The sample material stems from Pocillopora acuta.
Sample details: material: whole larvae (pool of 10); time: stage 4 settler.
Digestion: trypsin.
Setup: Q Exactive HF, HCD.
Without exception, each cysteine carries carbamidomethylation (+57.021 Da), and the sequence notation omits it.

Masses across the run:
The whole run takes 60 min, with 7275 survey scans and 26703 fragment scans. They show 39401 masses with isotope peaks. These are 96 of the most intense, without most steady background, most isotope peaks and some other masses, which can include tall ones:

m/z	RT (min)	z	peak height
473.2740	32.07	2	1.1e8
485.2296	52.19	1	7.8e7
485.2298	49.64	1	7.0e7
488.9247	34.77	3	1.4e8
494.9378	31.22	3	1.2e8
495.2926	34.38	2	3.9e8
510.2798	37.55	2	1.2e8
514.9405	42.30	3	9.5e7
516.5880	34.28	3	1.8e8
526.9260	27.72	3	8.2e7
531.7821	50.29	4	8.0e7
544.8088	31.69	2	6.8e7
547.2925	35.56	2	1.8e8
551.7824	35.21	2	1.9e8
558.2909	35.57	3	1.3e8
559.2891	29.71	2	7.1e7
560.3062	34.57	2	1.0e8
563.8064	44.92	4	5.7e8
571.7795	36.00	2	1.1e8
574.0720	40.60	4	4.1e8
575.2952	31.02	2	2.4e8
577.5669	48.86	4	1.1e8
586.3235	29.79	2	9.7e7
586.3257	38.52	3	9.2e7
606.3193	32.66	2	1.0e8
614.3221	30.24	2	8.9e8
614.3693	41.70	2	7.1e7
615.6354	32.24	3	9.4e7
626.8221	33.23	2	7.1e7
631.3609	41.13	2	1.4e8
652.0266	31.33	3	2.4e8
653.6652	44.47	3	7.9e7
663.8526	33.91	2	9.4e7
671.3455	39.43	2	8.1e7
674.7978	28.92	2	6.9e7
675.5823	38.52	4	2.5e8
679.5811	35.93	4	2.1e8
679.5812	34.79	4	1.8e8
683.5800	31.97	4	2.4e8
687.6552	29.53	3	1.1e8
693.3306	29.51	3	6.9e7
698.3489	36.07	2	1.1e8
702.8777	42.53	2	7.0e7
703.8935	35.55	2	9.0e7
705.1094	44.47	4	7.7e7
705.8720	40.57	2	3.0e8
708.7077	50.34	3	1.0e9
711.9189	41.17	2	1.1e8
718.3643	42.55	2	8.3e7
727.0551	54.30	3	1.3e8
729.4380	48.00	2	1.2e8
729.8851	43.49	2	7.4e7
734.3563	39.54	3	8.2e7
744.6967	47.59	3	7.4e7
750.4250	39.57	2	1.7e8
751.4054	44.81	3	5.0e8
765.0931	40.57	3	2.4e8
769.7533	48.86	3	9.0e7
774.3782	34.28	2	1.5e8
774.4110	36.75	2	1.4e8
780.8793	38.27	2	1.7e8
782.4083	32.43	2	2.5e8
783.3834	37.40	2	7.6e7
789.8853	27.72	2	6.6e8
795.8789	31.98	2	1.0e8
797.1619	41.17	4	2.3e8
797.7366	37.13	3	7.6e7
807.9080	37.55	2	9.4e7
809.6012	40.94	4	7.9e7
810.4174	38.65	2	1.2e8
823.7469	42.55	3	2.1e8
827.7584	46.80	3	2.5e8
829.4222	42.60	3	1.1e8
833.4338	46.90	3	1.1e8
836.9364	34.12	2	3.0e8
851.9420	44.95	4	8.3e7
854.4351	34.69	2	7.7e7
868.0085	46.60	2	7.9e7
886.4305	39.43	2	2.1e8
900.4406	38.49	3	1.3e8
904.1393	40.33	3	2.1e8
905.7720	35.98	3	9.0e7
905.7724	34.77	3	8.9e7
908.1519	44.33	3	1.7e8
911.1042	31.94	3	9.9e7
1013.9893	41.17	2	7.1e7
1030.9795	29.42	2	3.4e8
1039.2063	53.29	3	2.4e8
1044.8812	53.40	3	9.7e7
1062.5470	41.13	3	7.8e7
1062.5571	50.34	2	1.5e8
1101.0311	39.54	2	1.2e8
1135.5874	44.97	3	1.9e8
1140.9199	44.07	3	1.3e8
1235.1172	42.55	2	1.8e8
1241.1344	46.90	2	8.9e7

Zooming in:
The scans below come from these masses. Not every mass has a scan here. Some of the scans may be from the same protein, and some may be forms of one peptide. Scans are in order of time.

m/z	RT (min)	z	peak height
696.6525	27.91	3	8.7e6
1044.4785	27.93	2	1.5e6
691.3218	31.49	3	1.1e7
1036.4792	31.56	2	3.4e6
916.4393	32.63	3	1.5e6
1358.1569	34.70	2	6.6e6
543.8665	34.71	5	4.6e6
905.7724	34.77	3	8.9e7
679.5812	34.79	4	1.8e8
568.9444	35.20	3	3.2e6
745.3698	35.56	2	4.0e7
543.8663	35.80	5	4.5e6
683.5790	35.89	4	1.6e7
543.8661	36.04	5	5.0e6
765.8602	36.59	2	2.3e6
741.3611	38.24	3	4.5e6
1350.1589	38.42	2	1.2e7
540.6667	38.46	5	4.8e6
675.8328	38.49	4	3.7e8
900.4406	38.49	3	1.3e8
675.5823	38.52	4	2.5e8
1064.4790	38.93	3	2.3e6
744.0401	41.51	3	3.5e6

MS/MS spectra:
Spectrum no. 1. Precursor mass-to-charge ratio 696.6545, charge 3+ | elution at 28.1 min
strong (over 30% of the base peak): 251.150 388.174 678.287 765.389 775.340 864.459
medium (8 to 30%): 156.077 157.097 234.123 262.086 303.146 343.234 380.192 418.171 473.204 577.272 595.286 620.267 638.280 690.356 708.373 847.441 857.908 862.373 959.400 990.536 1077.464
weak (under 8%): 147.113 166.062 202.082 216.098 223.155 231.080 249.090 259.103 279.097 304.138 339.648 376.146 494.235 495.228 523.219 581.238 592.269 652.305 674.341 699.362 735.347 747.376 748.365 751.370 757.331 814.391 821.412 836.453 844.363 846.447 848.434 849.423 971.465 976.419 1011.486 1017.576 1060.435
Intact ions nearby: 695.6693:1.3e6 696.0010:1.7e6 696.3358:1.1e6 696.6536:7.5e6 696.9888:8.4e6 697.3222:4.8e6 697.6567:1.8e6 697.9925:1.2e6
Peaks accounted for:
y1 156.077
int. GV 157.097
int. NS 202.082
int. NT 216.098
a2 223.155
int. M(+15.99)T-H2O 231.080
int. M(+15.99)T 249.090
b2 251.150
int. YD 279.097
y2 303.146
y5(2+) 339.648
b3 380.192
y6(2+) 388.174
y3 418.171
int. PPYD 473.204
b4 494.235
int. PYDF 523.219
b5-H2O 577.272
y4 581.238
b5 595.286
int. PPYDF 620.267
y5 678.287
b6-H2O 690.356
b6 708.373
b7-H2O 747.376
b7-NH3 748.365
y6-H2O 757.331
b7 765.389
y6 775.340
y7-H2O 844.363
b8-H2O 846.447
b8-NH3 847.441
y7 862.373
b8 864.459
y8-NH3 959.400
y8 976.419
b9 1011.486
y9-NH3 1060.435
y9 1077.464
Peptide call: LHENTIGVM(+15.99)TNSPPYDFH
Assignment confidence: almost certain
Source protein: Choloylglycine hydrolase/NAAA C-terminal domain-containing protein (PMEA_00025238, A0AAU9XLW7, Pocillopora meandrina)

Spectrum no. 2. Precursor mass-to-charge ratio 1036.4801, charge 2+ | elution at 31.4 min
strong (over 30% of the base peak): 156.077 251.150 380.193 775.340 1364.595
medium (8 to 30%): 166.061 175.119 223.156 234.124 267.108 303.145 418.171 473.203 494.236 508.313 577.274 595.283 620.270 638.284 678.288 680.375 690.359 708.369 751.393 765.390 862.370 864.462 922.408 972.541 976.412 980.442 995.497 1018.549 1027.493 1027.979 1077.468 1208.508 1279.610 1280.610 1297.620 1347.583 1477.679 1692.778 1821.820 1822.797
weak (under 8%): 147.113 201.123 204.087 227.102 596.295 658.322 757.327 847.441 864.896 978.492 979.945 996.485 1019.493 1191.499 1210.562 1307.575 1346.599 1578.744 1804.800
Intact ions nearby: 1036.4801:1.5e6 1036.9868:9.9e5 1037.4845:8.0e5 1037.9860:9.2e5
Relative to scan 1, this peptide measures about 16.00 Da lighter. The peaks in common include that scan's y1, y2, y3, y5, y6, y7, y8 and y9. Moved by the same mass: scan 1's b9 to 995.497.
Peaks accounted for:
y1 156.077
a2 223.156
b2 251.150
int. HE 267.108
y2 303.145
b3 380.193
y3 418.171
int. PPYD 473.203
b4 494.236
b5-H2O 577.274
b5 595.283
int. PPYDF 620.270
y5 678.288
a6 680.375
b6-H2O 690.359
b6 708.369
y6-H2O 757.327
b7 765.390
y6 775.340
b8-NH3 847.441
y7 862.370
b8 864.462
y8 976.412
y17(2+) 979.945
y17(2+)+i 980.442
b9 995.497
p-NH3(2+) 1027.979
y9 1077.468
y10 1208.508
b12-H2O 1279.610
b12-H2O+i 1280.610
b12 1297.620
y11 1307.575
y12 1364.595
y13 1477.679
y15 1692.778
y16-NH3 1804.800
y16 1821.820
Peptide call: LHENTIGVMTNSPPYDFH
Assignment confidence: almost certain
Source protein: Choloylglycine hydrolase/NAAA C-terminal domain-containing protein (PMEA_00025238, A0AAU9XLW7, Pocillopora meandrina)

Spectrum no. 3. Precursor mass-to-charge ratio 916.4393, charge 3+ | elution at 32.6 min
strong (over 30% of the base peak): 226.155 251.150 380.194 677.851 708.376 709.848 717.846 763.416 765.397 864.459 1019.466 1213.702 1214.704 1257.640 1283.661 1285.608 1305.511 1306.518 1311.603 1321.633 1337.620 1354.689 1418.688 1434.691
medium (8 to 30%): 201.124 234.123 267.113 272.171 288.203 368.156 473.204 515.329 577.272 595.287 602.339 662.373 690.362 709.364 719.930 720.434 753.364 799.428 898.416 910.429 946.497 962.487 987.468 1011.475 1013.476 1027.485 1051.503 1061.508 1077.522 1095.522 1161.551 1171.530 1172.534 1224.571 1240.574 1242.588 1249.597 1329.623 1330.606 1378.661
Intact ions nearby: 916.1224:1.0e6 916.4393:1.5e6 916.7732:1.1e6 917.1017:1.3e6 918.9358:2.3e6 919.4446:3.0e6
Against scan 1, the neutral mass is about 659.35 Da heavier. Shared peaks include scan 1's b2, b3, b5, b6, b7 and b8.
Peaks accounted for:
b2 251.150
y2 288.203
b3 380.194
int. PPYD 473.204
y4 515.329
b5-H2O 577.272
b5 595.287
y5 662.373
y11-CH4SO(2+) 677.851
b6-H2O 690.362
b6 708.376
y11(2+) 709.848
y12(2+) 753.364
b7 765.397
y6 799.428
b8 864.459
p-H2O(3+) 910.429
y7 946.497
y17-H2O(2+) 1011.475
b9 1027.485
y8 1061.508
y9 1224.571
y21-NH3(2+) 1240.574
b11 1242.588
y10-CH4SO 1257.640
b12-H2O 1311.603
y10 1321.633
b12 1329.623
y11-CH4SO 1354.689
y11 1418.688
Peptide call: LHENTIGVM(+31.99)TNSPPYDFHM(+15.99)LNLR
Assignment confidence: highly likely
Source protein: Choloylglycine hydrolase/NAAA C-terminal domain-containing protein (PMEA_00025238, A0AAU9XLW7, Pocillopora meandrina)

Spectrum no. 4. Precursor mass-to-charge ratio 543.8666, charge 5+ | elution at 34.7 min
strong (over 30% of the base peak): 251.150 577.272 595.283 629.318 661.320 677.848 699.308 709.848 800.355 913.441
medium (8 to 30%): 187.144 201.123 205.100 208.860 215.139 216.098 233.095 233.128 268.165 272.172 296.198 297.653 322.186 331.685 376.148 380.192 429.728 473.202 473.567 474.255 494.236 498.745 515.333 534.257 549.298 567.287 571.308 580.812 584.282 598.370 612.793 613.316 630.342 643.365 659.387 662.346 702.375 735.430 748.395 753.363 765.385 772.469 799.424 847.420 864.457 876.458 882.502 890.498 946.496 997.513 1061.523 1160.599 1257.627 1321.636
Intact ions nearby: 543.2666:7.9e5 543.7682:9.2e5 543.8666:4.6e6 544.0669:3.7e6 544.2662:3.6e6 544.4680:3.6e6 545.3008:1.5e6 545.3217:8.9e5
Compared with scan 3, the neutral mass is about 32.00 Da lighter. Recurring here: that scan's b8, y4, y6, y7, y8, y10, y11(2+) and y12(2+).
Peaks accounted for:
b2 251.150
y5(2+) 331.685
int. PYD 376.148
b3 380.192
int. PPYD 473.202
y11(3+) 473.567
b4 494.236
y4 515.333
a5 567.287
b5-H2O 577.272
b5 595.283
y5-CH4SO 598.370
y9(2+) 612.793
y10-CH4SO(2+) 629.318
y10(2+) 661.320
y11-CH4SO(2+) 677.848
y11(2+) 709.848
y6-CH4SO 735.430
y12(2+) 753.363
b7 765.385
y6 799.424
b8 864.457
y7 946.496
y8 1061.523
y10 1321.636
Peptide call: LHENTIGVMTNSPPYDFHM(+15.99)LNLR
Assignment confidence: almost certain
Source protein: Choloylglycine hydrolase/NAAA C-terminal domain-containing protein (PMEA_00025238, A0AAU9XLW7, Pocillopora meandrina)

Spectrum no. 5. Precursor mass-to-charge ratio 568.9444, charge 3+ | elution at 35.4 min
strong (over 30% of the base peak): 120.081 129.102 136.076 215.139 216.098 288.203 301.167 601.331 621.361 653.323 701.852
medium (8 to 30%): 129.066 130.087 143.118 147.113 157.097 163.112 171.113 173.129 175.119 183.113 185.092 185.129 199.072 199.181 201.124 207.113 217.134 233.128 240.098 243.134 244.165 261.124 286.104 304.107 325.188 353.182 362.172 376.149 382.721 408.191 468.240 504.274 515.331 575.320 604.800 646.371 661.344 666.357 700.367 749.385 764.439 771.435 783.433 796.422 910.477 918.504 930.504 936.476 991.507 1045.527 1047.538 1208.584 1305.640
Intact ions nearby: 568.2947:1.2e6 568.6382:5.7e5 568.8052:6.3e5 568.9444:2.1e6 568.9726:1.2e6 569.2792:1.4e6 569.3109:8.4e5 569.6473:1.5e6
Peaks accounted for:
immonium F 120.081
immonium Y 136.076
y1 175.119
b2-NH3 199.072
b2 216.098
b3-NH3 286.104
y2 288.203
int. PYD 376.149
y11(3+) 468.240
y4 515.331
y9(2+) 604.800
y5 646.371
y10(2+) 653.323
y11(2+) 701.852
y6 783.433
y7 930.504
y8 1045.527
y9 1208.584
y10 1305.640
Peptide call: TNSPPYDFHMLNLR
Assignment confidence: almost certain
Source protein: Choloylglycine hydrolase/NAAA C-terminal domain-containing protein (PMEA_00025238, A0AAU9XLW7, Pocillopora meandrina)

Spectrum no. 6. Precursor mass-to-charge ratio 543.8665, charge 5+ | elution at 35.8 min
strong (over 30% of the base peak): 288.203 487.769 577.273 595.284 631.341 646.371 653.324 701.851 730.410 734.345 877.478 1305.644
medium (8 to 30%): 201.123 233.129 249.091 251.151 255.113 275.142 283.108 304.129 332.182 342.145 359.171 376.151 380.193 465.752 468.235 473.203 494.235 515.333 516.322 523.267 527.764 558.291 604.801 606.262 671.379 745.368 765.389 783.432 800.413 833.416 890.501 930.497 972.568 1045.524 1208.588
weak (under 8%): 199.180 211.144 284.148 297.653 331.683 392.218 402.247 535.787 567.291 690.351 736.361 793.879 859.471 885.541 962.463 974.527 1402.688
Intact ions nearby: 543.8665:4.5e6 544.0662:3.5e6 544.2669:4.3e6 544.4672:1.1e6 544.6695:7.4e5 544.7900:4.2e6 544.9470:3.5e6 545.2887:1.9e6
The same precursor as scan 4. A modification may sit on another residue here, which would move the fragments between the two sites. The peaks in common include scan 4's b2, b3, b4, b5, b7 and y4.
Peaks accounted for:
int. M(+15.99)T 249.091
b2 251.151
y2 288.203
int. PYD 376.151
b3 380.193
y6(2+) 392.218
y3 402.247
y7(2+) 465.752
y11(3+) 468.235
int. PPYD 473.203
b4 494.235
y4 515.333
y8(2+) 523.267
a5 567.291
b5-H2O 577.273
b5 595.284
y9(2+) 604.801
y5 646.371
y10(2+) 653.324
b6-H2O 690.351
y11(2+) 701.851
y12-H2O(2+) 736.361
y12(2+) 745.368
b7 765.389
y6 783.432
y13-NH3(2+) 793.879
y7 930.497
y8 1045.524
y9 1208.588
y10 1305.644
y11 1402.688
Peptide call: LHENTIGVM(+15.99)TNSPPYDFHMLNLR
Assignment confidence: almost certain
Source protein: Choloylglycine hydrolase/NAAA C-terminal domain-containing protein (PMEA_00025238, A0AAU9XLW7, Pocillopora meandrina)
Likely also present: NPFVDIDIR (2+, m/z 544.79): b3 359.171, y5 631.341, y6 730.410, y7 877.478, y8 974.527

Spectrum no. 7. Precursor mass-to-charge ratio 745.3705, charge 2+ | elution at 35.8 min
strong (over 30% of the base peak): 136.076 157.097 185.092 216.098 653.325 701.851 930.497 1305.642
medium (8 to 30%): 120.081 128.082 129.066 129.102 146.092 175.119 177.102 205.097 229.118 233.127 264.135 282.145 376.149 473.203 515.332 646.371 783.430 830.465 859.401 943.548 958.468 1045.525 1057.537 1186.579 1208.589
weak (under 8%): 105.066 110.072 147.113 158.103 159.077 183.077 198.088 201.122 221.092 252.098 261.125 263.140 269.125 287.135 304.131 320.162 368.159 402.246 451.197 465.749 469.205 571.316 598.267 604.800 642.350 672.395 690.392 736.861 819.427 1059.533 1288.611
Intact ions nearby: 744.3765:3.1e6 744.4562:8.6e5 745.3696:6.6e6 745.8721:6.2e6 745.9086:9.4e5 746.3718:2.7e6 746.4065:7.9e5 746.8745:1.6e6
Relative to scan 5, this peptide measures about 215.08 Da lighter. Recurring here: that scan's y6, y7, y8, y9, y9(2+), y10, y10(2+) and y11(2+).
Peaks accounted for:
immonium H 110.072
immonium F 120.081
immonium Y 136.076
a2 157.097
a2+i 158.103
y1 175.119
b2 185.092
int. PY-CO 233.127
int. PY 261.125
b3-H2O 264.135
b3 282.145
int. PYD 376.149
y3 402.246
y7(2+) 465.749
int. PPYD 473.203
y4 515.332
y9(2+) 604.800
y5 646.371
y10(2+) 653.325
y11(2+) 701.851
p-NH3(2+) 736.861
y6 783.430
y7 930.497
y8 1045.525
y9 1208.589
y10-NH3 1288.611
y10 1305.642
Peptide call: SPPYDFHMLNLR
Assignment confidence: almost certain
Source protein: Choloylglycine hydrolase/NAAA C-terminal domain-containing protein (PMEA_00025238, A0AAU9XLW7, Pocillopora meandrina)

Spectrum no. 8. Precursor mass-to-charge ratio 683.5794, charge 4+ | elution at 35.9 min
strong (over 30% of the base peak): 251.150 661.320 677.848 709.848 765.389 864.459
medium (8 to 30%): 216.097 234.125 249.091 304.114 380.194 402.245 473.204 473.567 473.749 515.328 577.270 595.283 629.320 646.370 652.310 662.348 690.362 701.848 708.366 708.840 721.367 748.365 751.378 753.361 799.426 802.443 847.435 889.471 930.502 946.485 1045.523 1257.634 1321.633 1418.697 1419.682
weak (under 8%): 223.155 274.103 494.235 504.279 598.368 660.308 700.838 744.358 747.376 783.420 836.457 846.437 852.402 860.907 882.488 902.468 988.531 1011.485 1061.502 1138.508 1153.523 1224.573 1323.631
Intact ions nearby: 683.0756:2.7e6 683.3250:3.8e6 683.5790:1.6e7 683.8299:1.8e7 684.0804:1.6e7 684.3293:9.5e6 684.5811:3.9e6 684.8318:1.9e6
Relative to scan 4, this peptide measures about 15.99 Da heavier. Recurring here: that scan's y4, y6, y7, y10, y10(2+), y11(2+), y11(3+) and y12(2+).
Peaks accounted for:
int. NT 216.097
a2 223.155
int. M(+15.99)T 249.091
b2 251.150
b3 380.194
y3 402.245
int. PPYD 473.204
y11(3+) 473.567
y7(2+) 473.749
b4 494.235
y4 515.328
b5-H2O 577.270
b5 595.283
y5-CH4SO 598.368
y10-CH4SO(2+) 629.320
y10-H2O(2+) 652.310
y10(2+) 661.320
y11-CH4SO(2+) 677.848
b6-H2O 690.362
y11-H2O(2+) 700.838
b6 708.366
y11(2+) 709.848
y12-CH4SO(2+) 721.367
y12-H2O(2+) 744.358
b7-H2O 747.376
b7-NH3 748.365
y12(2+) 753.361
b7 765.389
y6 799.426
a8 836.457
b8-H2O 846.437
b8-NH3 847.435
y14-NH3(2+) 852.402
y14(2+) 860.907
b8 864.459
y7-CH4SO 882.488
y7 946.485
b9 1011.485
y9 1224.573
y10-CH4SO 1257.634
y10 1321.633
y11 1418.697
Peptide call: LHENTIGVM(+15.99)TNSPPYDFHM(+15.99)LNLR
Assignment confidence: highly likely
Source protein: Choloylglycine hydrolase/NAAA C-terminal domain-containing protein (PMEA_00025238, A0AAU9XLW7, Pocillopora meandrina)

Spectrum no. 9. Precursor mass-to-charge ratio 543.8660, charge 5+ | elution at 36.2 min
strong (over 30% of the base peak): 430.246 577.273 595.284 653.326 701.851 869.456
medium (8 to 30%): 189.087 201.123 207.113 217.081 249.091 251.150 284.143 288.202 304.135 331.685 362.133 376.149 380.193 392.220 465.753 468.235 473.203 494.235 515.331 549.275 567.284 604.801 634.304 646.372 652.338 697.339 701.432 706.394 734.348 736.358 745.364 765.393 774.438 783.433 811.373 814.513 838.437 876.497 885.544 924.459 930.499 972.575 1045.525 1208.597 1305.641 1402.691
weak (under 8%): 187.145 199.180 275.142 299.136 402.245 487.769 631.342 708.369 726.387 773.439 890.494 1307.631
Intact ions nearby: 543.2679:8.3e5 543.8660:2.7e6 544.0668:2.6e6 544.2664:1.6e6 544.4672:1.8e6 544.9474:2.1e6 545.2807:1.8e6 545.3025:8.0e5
The same precursor as scan 6 and at about the same time. Recurring here: that scan's y9, y9(2+), y10, y10(2+), y11, y11(2+), y11(3+) and y12(2+).
Peaks accounted for:
int. M(+15.99)T 249.091
b2 251.150
y2 288.202
int. NSP 299.136
int. GVM(+15.99) 304.135
int. PYD 376.149
b3 380.193
y6(2+) 392.220
y3 402.245
y7(2+) 465.753
y11(3+) 468.235
int. PPYD 473.203
b4 494.235
y4 515.331
b5-H2O 577.273
b5 595.284
y9(2+) 604.801
y5 646.372
y10(2+) 653.326
y11(2+) 701.851
b6 708.369
y12-H2O(2+) 736.358
y12(2+) 745.364
b7 765.393
y6 783.433
y7 930.499
y8 1045.525
y9 1208.597
y10 1305.641
y11 1402.691
Peptide call: LHENTIGVM(+15.99)TNSPPYDFHMLNLR
Assignment confidence: almost certain
Source protein: Choloylglycine hydrolase/NAAA C-terminal domain-containing protein (PMEA_00025238, A0AAU9XLW7, Pocillopora meandrina)

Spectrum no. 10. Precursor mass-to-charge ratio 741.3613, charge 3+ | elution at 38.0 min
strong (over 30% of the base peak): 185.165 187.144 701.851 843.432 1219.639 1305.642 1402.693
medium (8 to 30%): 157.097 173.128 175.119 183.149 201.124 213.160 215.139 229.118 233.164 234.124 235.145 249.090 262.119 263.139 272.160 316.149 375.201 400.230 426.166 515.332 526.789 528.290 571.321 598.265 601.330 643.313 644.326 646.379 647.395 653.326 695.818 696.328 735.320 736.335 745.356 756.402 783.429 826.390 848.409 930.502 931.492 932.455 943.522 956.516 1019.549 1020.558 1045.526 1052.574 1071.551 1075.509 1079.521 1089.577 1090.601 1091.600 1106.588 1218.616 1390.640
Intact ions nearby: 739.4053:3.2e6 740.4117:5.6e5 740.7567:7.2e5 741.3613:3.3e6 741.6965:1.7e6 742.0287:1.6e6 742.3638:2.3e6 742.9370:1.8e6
Relative to scan 9, the neutral mass is about 493.23 Da lighter. Recurring here: that scan's y5, y6, y7, y8, y10, y10(2+), y11 and y11(2+). Shifted by that mass: scan 9's b6 to 215.139 (b2 here), b7 to 272.160 (b3 here).
Peaks accounted for:
y1 175.119
a2 187.144
b2 215.139
b3 272.160
int. YDF 426.166
y4 515.332
y10-H2O(2+) 644.326
y5 646.379
y10(2+) 653.326
y11(2+) 701.851
y6 783.429
y7 930.502
y8 1045.526
y10 1305.642
y11 1402.693
Peptide call: TIGVM(+15.99)TNSPPYDFHMLNLR
Assignment confidence: almost certain
Source protein: Choloylglycine hydrolase/NAAA C-terminal domain-containing protein (PMEA_00025238, A0AAU9XLW7, Pocillopora meandrina)

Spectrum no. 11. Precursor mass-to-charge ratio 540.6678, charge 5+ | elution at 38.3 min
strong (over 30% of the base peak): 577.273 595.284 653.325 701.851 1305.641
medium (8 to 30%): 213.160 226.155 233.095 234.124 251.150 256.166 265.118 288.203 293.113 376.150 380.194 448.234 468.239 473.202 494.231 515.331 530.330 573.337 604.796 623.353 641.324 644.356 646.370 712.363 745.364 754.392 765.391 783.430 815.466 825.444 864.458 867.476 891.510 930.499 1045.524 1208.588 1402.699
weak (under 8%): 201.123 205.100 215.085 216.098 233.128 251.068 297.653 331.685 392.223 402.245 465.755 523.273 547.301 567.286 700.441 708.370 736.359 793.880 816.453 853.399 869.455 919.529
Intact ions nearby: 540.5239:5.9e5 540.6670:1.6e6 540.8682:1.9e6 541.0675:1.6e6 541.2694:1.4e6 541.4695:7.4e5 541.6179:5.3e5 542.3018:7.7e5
Relative to scan 9, the neutral mass is about 15.99 Da lighter. Recurring here: scan 9's y9, y9(2+), y10, y10(2+), y11, y11(2+), y11(3+) and y12(2+).
Peaks accounted for:
int. MT-CO 205.100
int. MT-H2O 215.085
int. NT 216.098
int. MT 233.095
b2 251.150
y2 288.203
int. PYD 376.150
b3 380.194
y6(2+) 392.223
y3 402.245
y7(2+) 465.755
y11(3+) 468.239
int. PPYD 473.202
b4 494.231
y4 515.331
a5 567.286
b5-H2O 577.273
b5 595.284
y9(2+) 604.796
y5 646.370
y10(2+) 653.325
y11(2+) 701.851
b6 708.370
y12-H2O(2+) 736.359
y12(2+) 745.364
b7 765.391
y6 783.430
y13-NH3(2+) 793.880
b8 864.458
y7 930.499
y8 1045.524
y9 1208.588
y10 1305.641
y11 1402.699
Peptide call: LHENTIGVMTNSPPYDFHMLNLR
Assignment confidence: almost certain
Source protein: Choloylglycine hydrolase/NAAA C-terminal domain-containing protein (PMEA_00025238, A0AAU9XLW7, Pocillopora meandrina)

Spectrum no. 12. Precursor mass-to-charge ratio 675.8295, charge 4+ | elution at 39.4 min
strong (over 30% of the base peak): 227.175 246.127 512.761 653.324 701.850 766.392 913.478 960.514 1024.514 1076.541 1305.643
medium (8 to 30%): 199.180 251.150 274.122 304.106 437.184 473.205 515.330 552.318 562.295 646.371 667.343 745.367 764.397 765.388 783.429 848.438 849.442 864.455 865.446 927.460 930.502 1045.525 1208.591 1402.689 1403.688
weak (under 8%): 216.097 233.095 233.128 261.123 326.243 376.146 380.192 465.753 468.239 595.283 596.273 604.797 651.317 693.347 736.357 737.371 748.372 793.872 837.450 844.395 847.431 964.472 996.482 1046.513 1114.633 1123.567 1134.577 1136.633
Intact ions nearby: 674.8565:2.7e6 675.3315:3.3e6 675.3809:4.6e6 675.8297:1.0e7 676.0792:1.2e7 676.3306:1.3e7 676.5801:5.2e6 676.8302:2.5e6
Peaks accounted for:
int. NT 216.097
int. MT 233.095
int. PY-CO 233.128
b2 251.150
int. PY 261.123
b3 380.192
y7(2+) 465.753
y11(3+) 468.239
int. PPYD 473.205
y4 515.330
b5 595.283
y9(2+) 604.797
y5 646.371
y10(2+) 653.324
y11(2+) 701.850
y12-H2O(2+) 736.357
y12(2+) 745.367
b7 765.388
b7+i 766.392
y6 783.429
y13-NH3(2+) 793.872
y14-NH3(2+) 844.395
b8-NH3 847.431
b8-NH3+i 848.438
b8 864.455
y7-NH3 913.478
y7 930.502
y17(2+) 996.482
y8 1045.525
y9 1208.591
y10 1305.643
y11 1402.689
y11+i 1403.688
Peptide call: LHENTIGVMTNSPPYDFHMLNLR as its M+1 isotope
Assignment confidence: about even
Alternatives: LHENTIGVMTN(+0.98)SPPYDFHMLNLR (less likely)
Source protein: Choloylglycine hydrolase/NAAA C-terminal domain-containing protein (PMEA_00025238, A0AAU9XLW7, Pocillopora meandrina), if the peptide is right

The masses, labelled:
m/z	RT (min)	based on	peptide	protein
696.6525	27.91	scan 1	LHENTIGVM(+15.99)TNSPPYDFH	Choloylglycine hydrolase/NAAA C-terminal domain-containing protein (A0AAU9XLW7)
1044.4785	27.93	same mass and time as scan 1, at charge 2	LHENTIGVM(+15.99)TNSPPYDFH	Choloylglycine hydrolase/NAAA C-terminal domain-containing protein (A0AAU9XLW7)
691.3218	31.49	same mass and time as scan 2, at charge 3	LHENTIGVMTNSPPYDFH	Choloylglycine hydrolase/NAAA C-terminal domain-containing protein (A0AAU9XLW7)
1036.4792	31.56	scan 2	LHENTIGVMTNSPPYDFH	Choloylglycine hydrolase/NAAA C-terminal domain-containing protein (A0AAU9XLW7)
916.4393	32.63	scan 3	LHENTIGVM(+31.99)TNSPPYDFHM(+15.99)LNLR	Choloylglycine hydrolase/NAAA C-terminal domain-containing protein (A0AAU9XLW7)
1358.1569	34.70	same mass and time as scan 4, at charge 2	LHENTIGVMTNSPPYDFHM(+15.99)LNLR	Choloylglycine hydrolase/NAAA C-terminal domain-containing protein (A0AAU9XLW7)
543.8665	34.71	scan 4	LHENTIGVMTNSPPYDFHM(+15.99)LNLR	Choloylglycine hydrolase/NAAA C-terminal domain-containing protein (A0AAU9XLW7)
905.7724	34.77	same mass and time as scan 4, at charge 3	LHENTIGVMTNSPPYDFHM(+15.99)LNLR	Choloylglycine hydrolase/NAAA C-terminal domain-containing protein (A0AAU9XLW7)
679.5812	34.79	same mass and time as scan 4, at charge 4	LHENTIGVMTNSPPYDFHM(+15.99)LNLR	Choloylglycine hydrolase/NAAA C-terminal domain-containing protein (A0AAU9XLW7)
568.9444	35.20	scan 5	TNSPPYDFHMLNLR	Choloylglycine hydrolase/NAAA C-terminal domain-containing protein (A0AAU9XLW7)
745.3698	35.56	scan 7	SPPYDFHMLNLR	Choloylglycine hydrolase/NAAA C-terminal domain-containing protein (A0AAU9XLW7)
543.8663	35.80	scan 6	LHENTIGVM(+15.99)TNSPPYDFHMLNLR	Choloylglycine hydrolase/NAAA C-terminal domain-containing protein (A0AAU9XLW7)
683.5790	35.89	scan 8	LHENTIGVM(+15.99)TNSPPYDFHM(+15.99)LNLR	Choloylglycine hydrolase/NAAA C-terminal domain-containing protein (A0AAU9XLW7)
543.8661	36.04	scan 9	LHENTIGVM(+15.99)TNSPPYDFHMLNLR	Choloylglycine hydrolase/NAAA C-terminal domain-containing protein (A0AAU9XLW7)
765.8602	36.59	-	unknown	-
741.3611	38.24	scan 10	TIGVM(+15.99)TNSPPYDFHMLNLR	Choloylglycine hydrolase/NAAA C-terminal domain-containing protein (A0AAU9XLW7)
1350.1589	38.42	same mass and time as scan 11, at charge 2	LHENTIGVMTNSPPYDFHMLNLR	Choloylglycine hydrolase/NAAA C-terminal domain-containing protein (A0AAU9XLW7)
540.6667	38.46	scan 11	LHENTIGVMTNSPPYDFHMLNLR	Choloylglycine hydrolase/NAAA C-terminal domain-containing protein (A0AAU9XLW7)
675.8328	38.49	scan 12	LHENTIGVMTNSPPYDFHMLNLR as its M+1 isotope (uncertain)	Choloylglycine hydrolase/NAAA C-terminal domain-containing protein (A0AAU9XLW7), if the peptide is right
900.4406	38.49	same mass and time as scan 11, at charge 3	LHENTIGVMTNSPPYDFHMLNLR	Choloylglycine hydrolase/NAAA C-terminal domain-containing protein (A0AAU9XLW7)
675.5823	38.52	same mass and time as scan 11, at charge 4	LHENTIGVMTNSPPYDFHMLNLR	Choloylglycine hydrolase/NAAA C-terminal domain-containing protein (A0AAU9XLW7)
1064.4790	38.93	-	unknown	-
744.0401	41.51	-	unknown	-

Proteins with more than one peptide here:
- Scans 1, 2, 3, 4, 5, 6, 7, 8, 9, 10 and 11: 5 peptides of Choloylglycine hydrolase/NAAA C-terminal domain-containing protein (PMEA_00025238, A0AAU9XLW7, Pocillopora meandrina). These scans cover residues 192-214 of its 370 residues. Scan 12 may belong here too.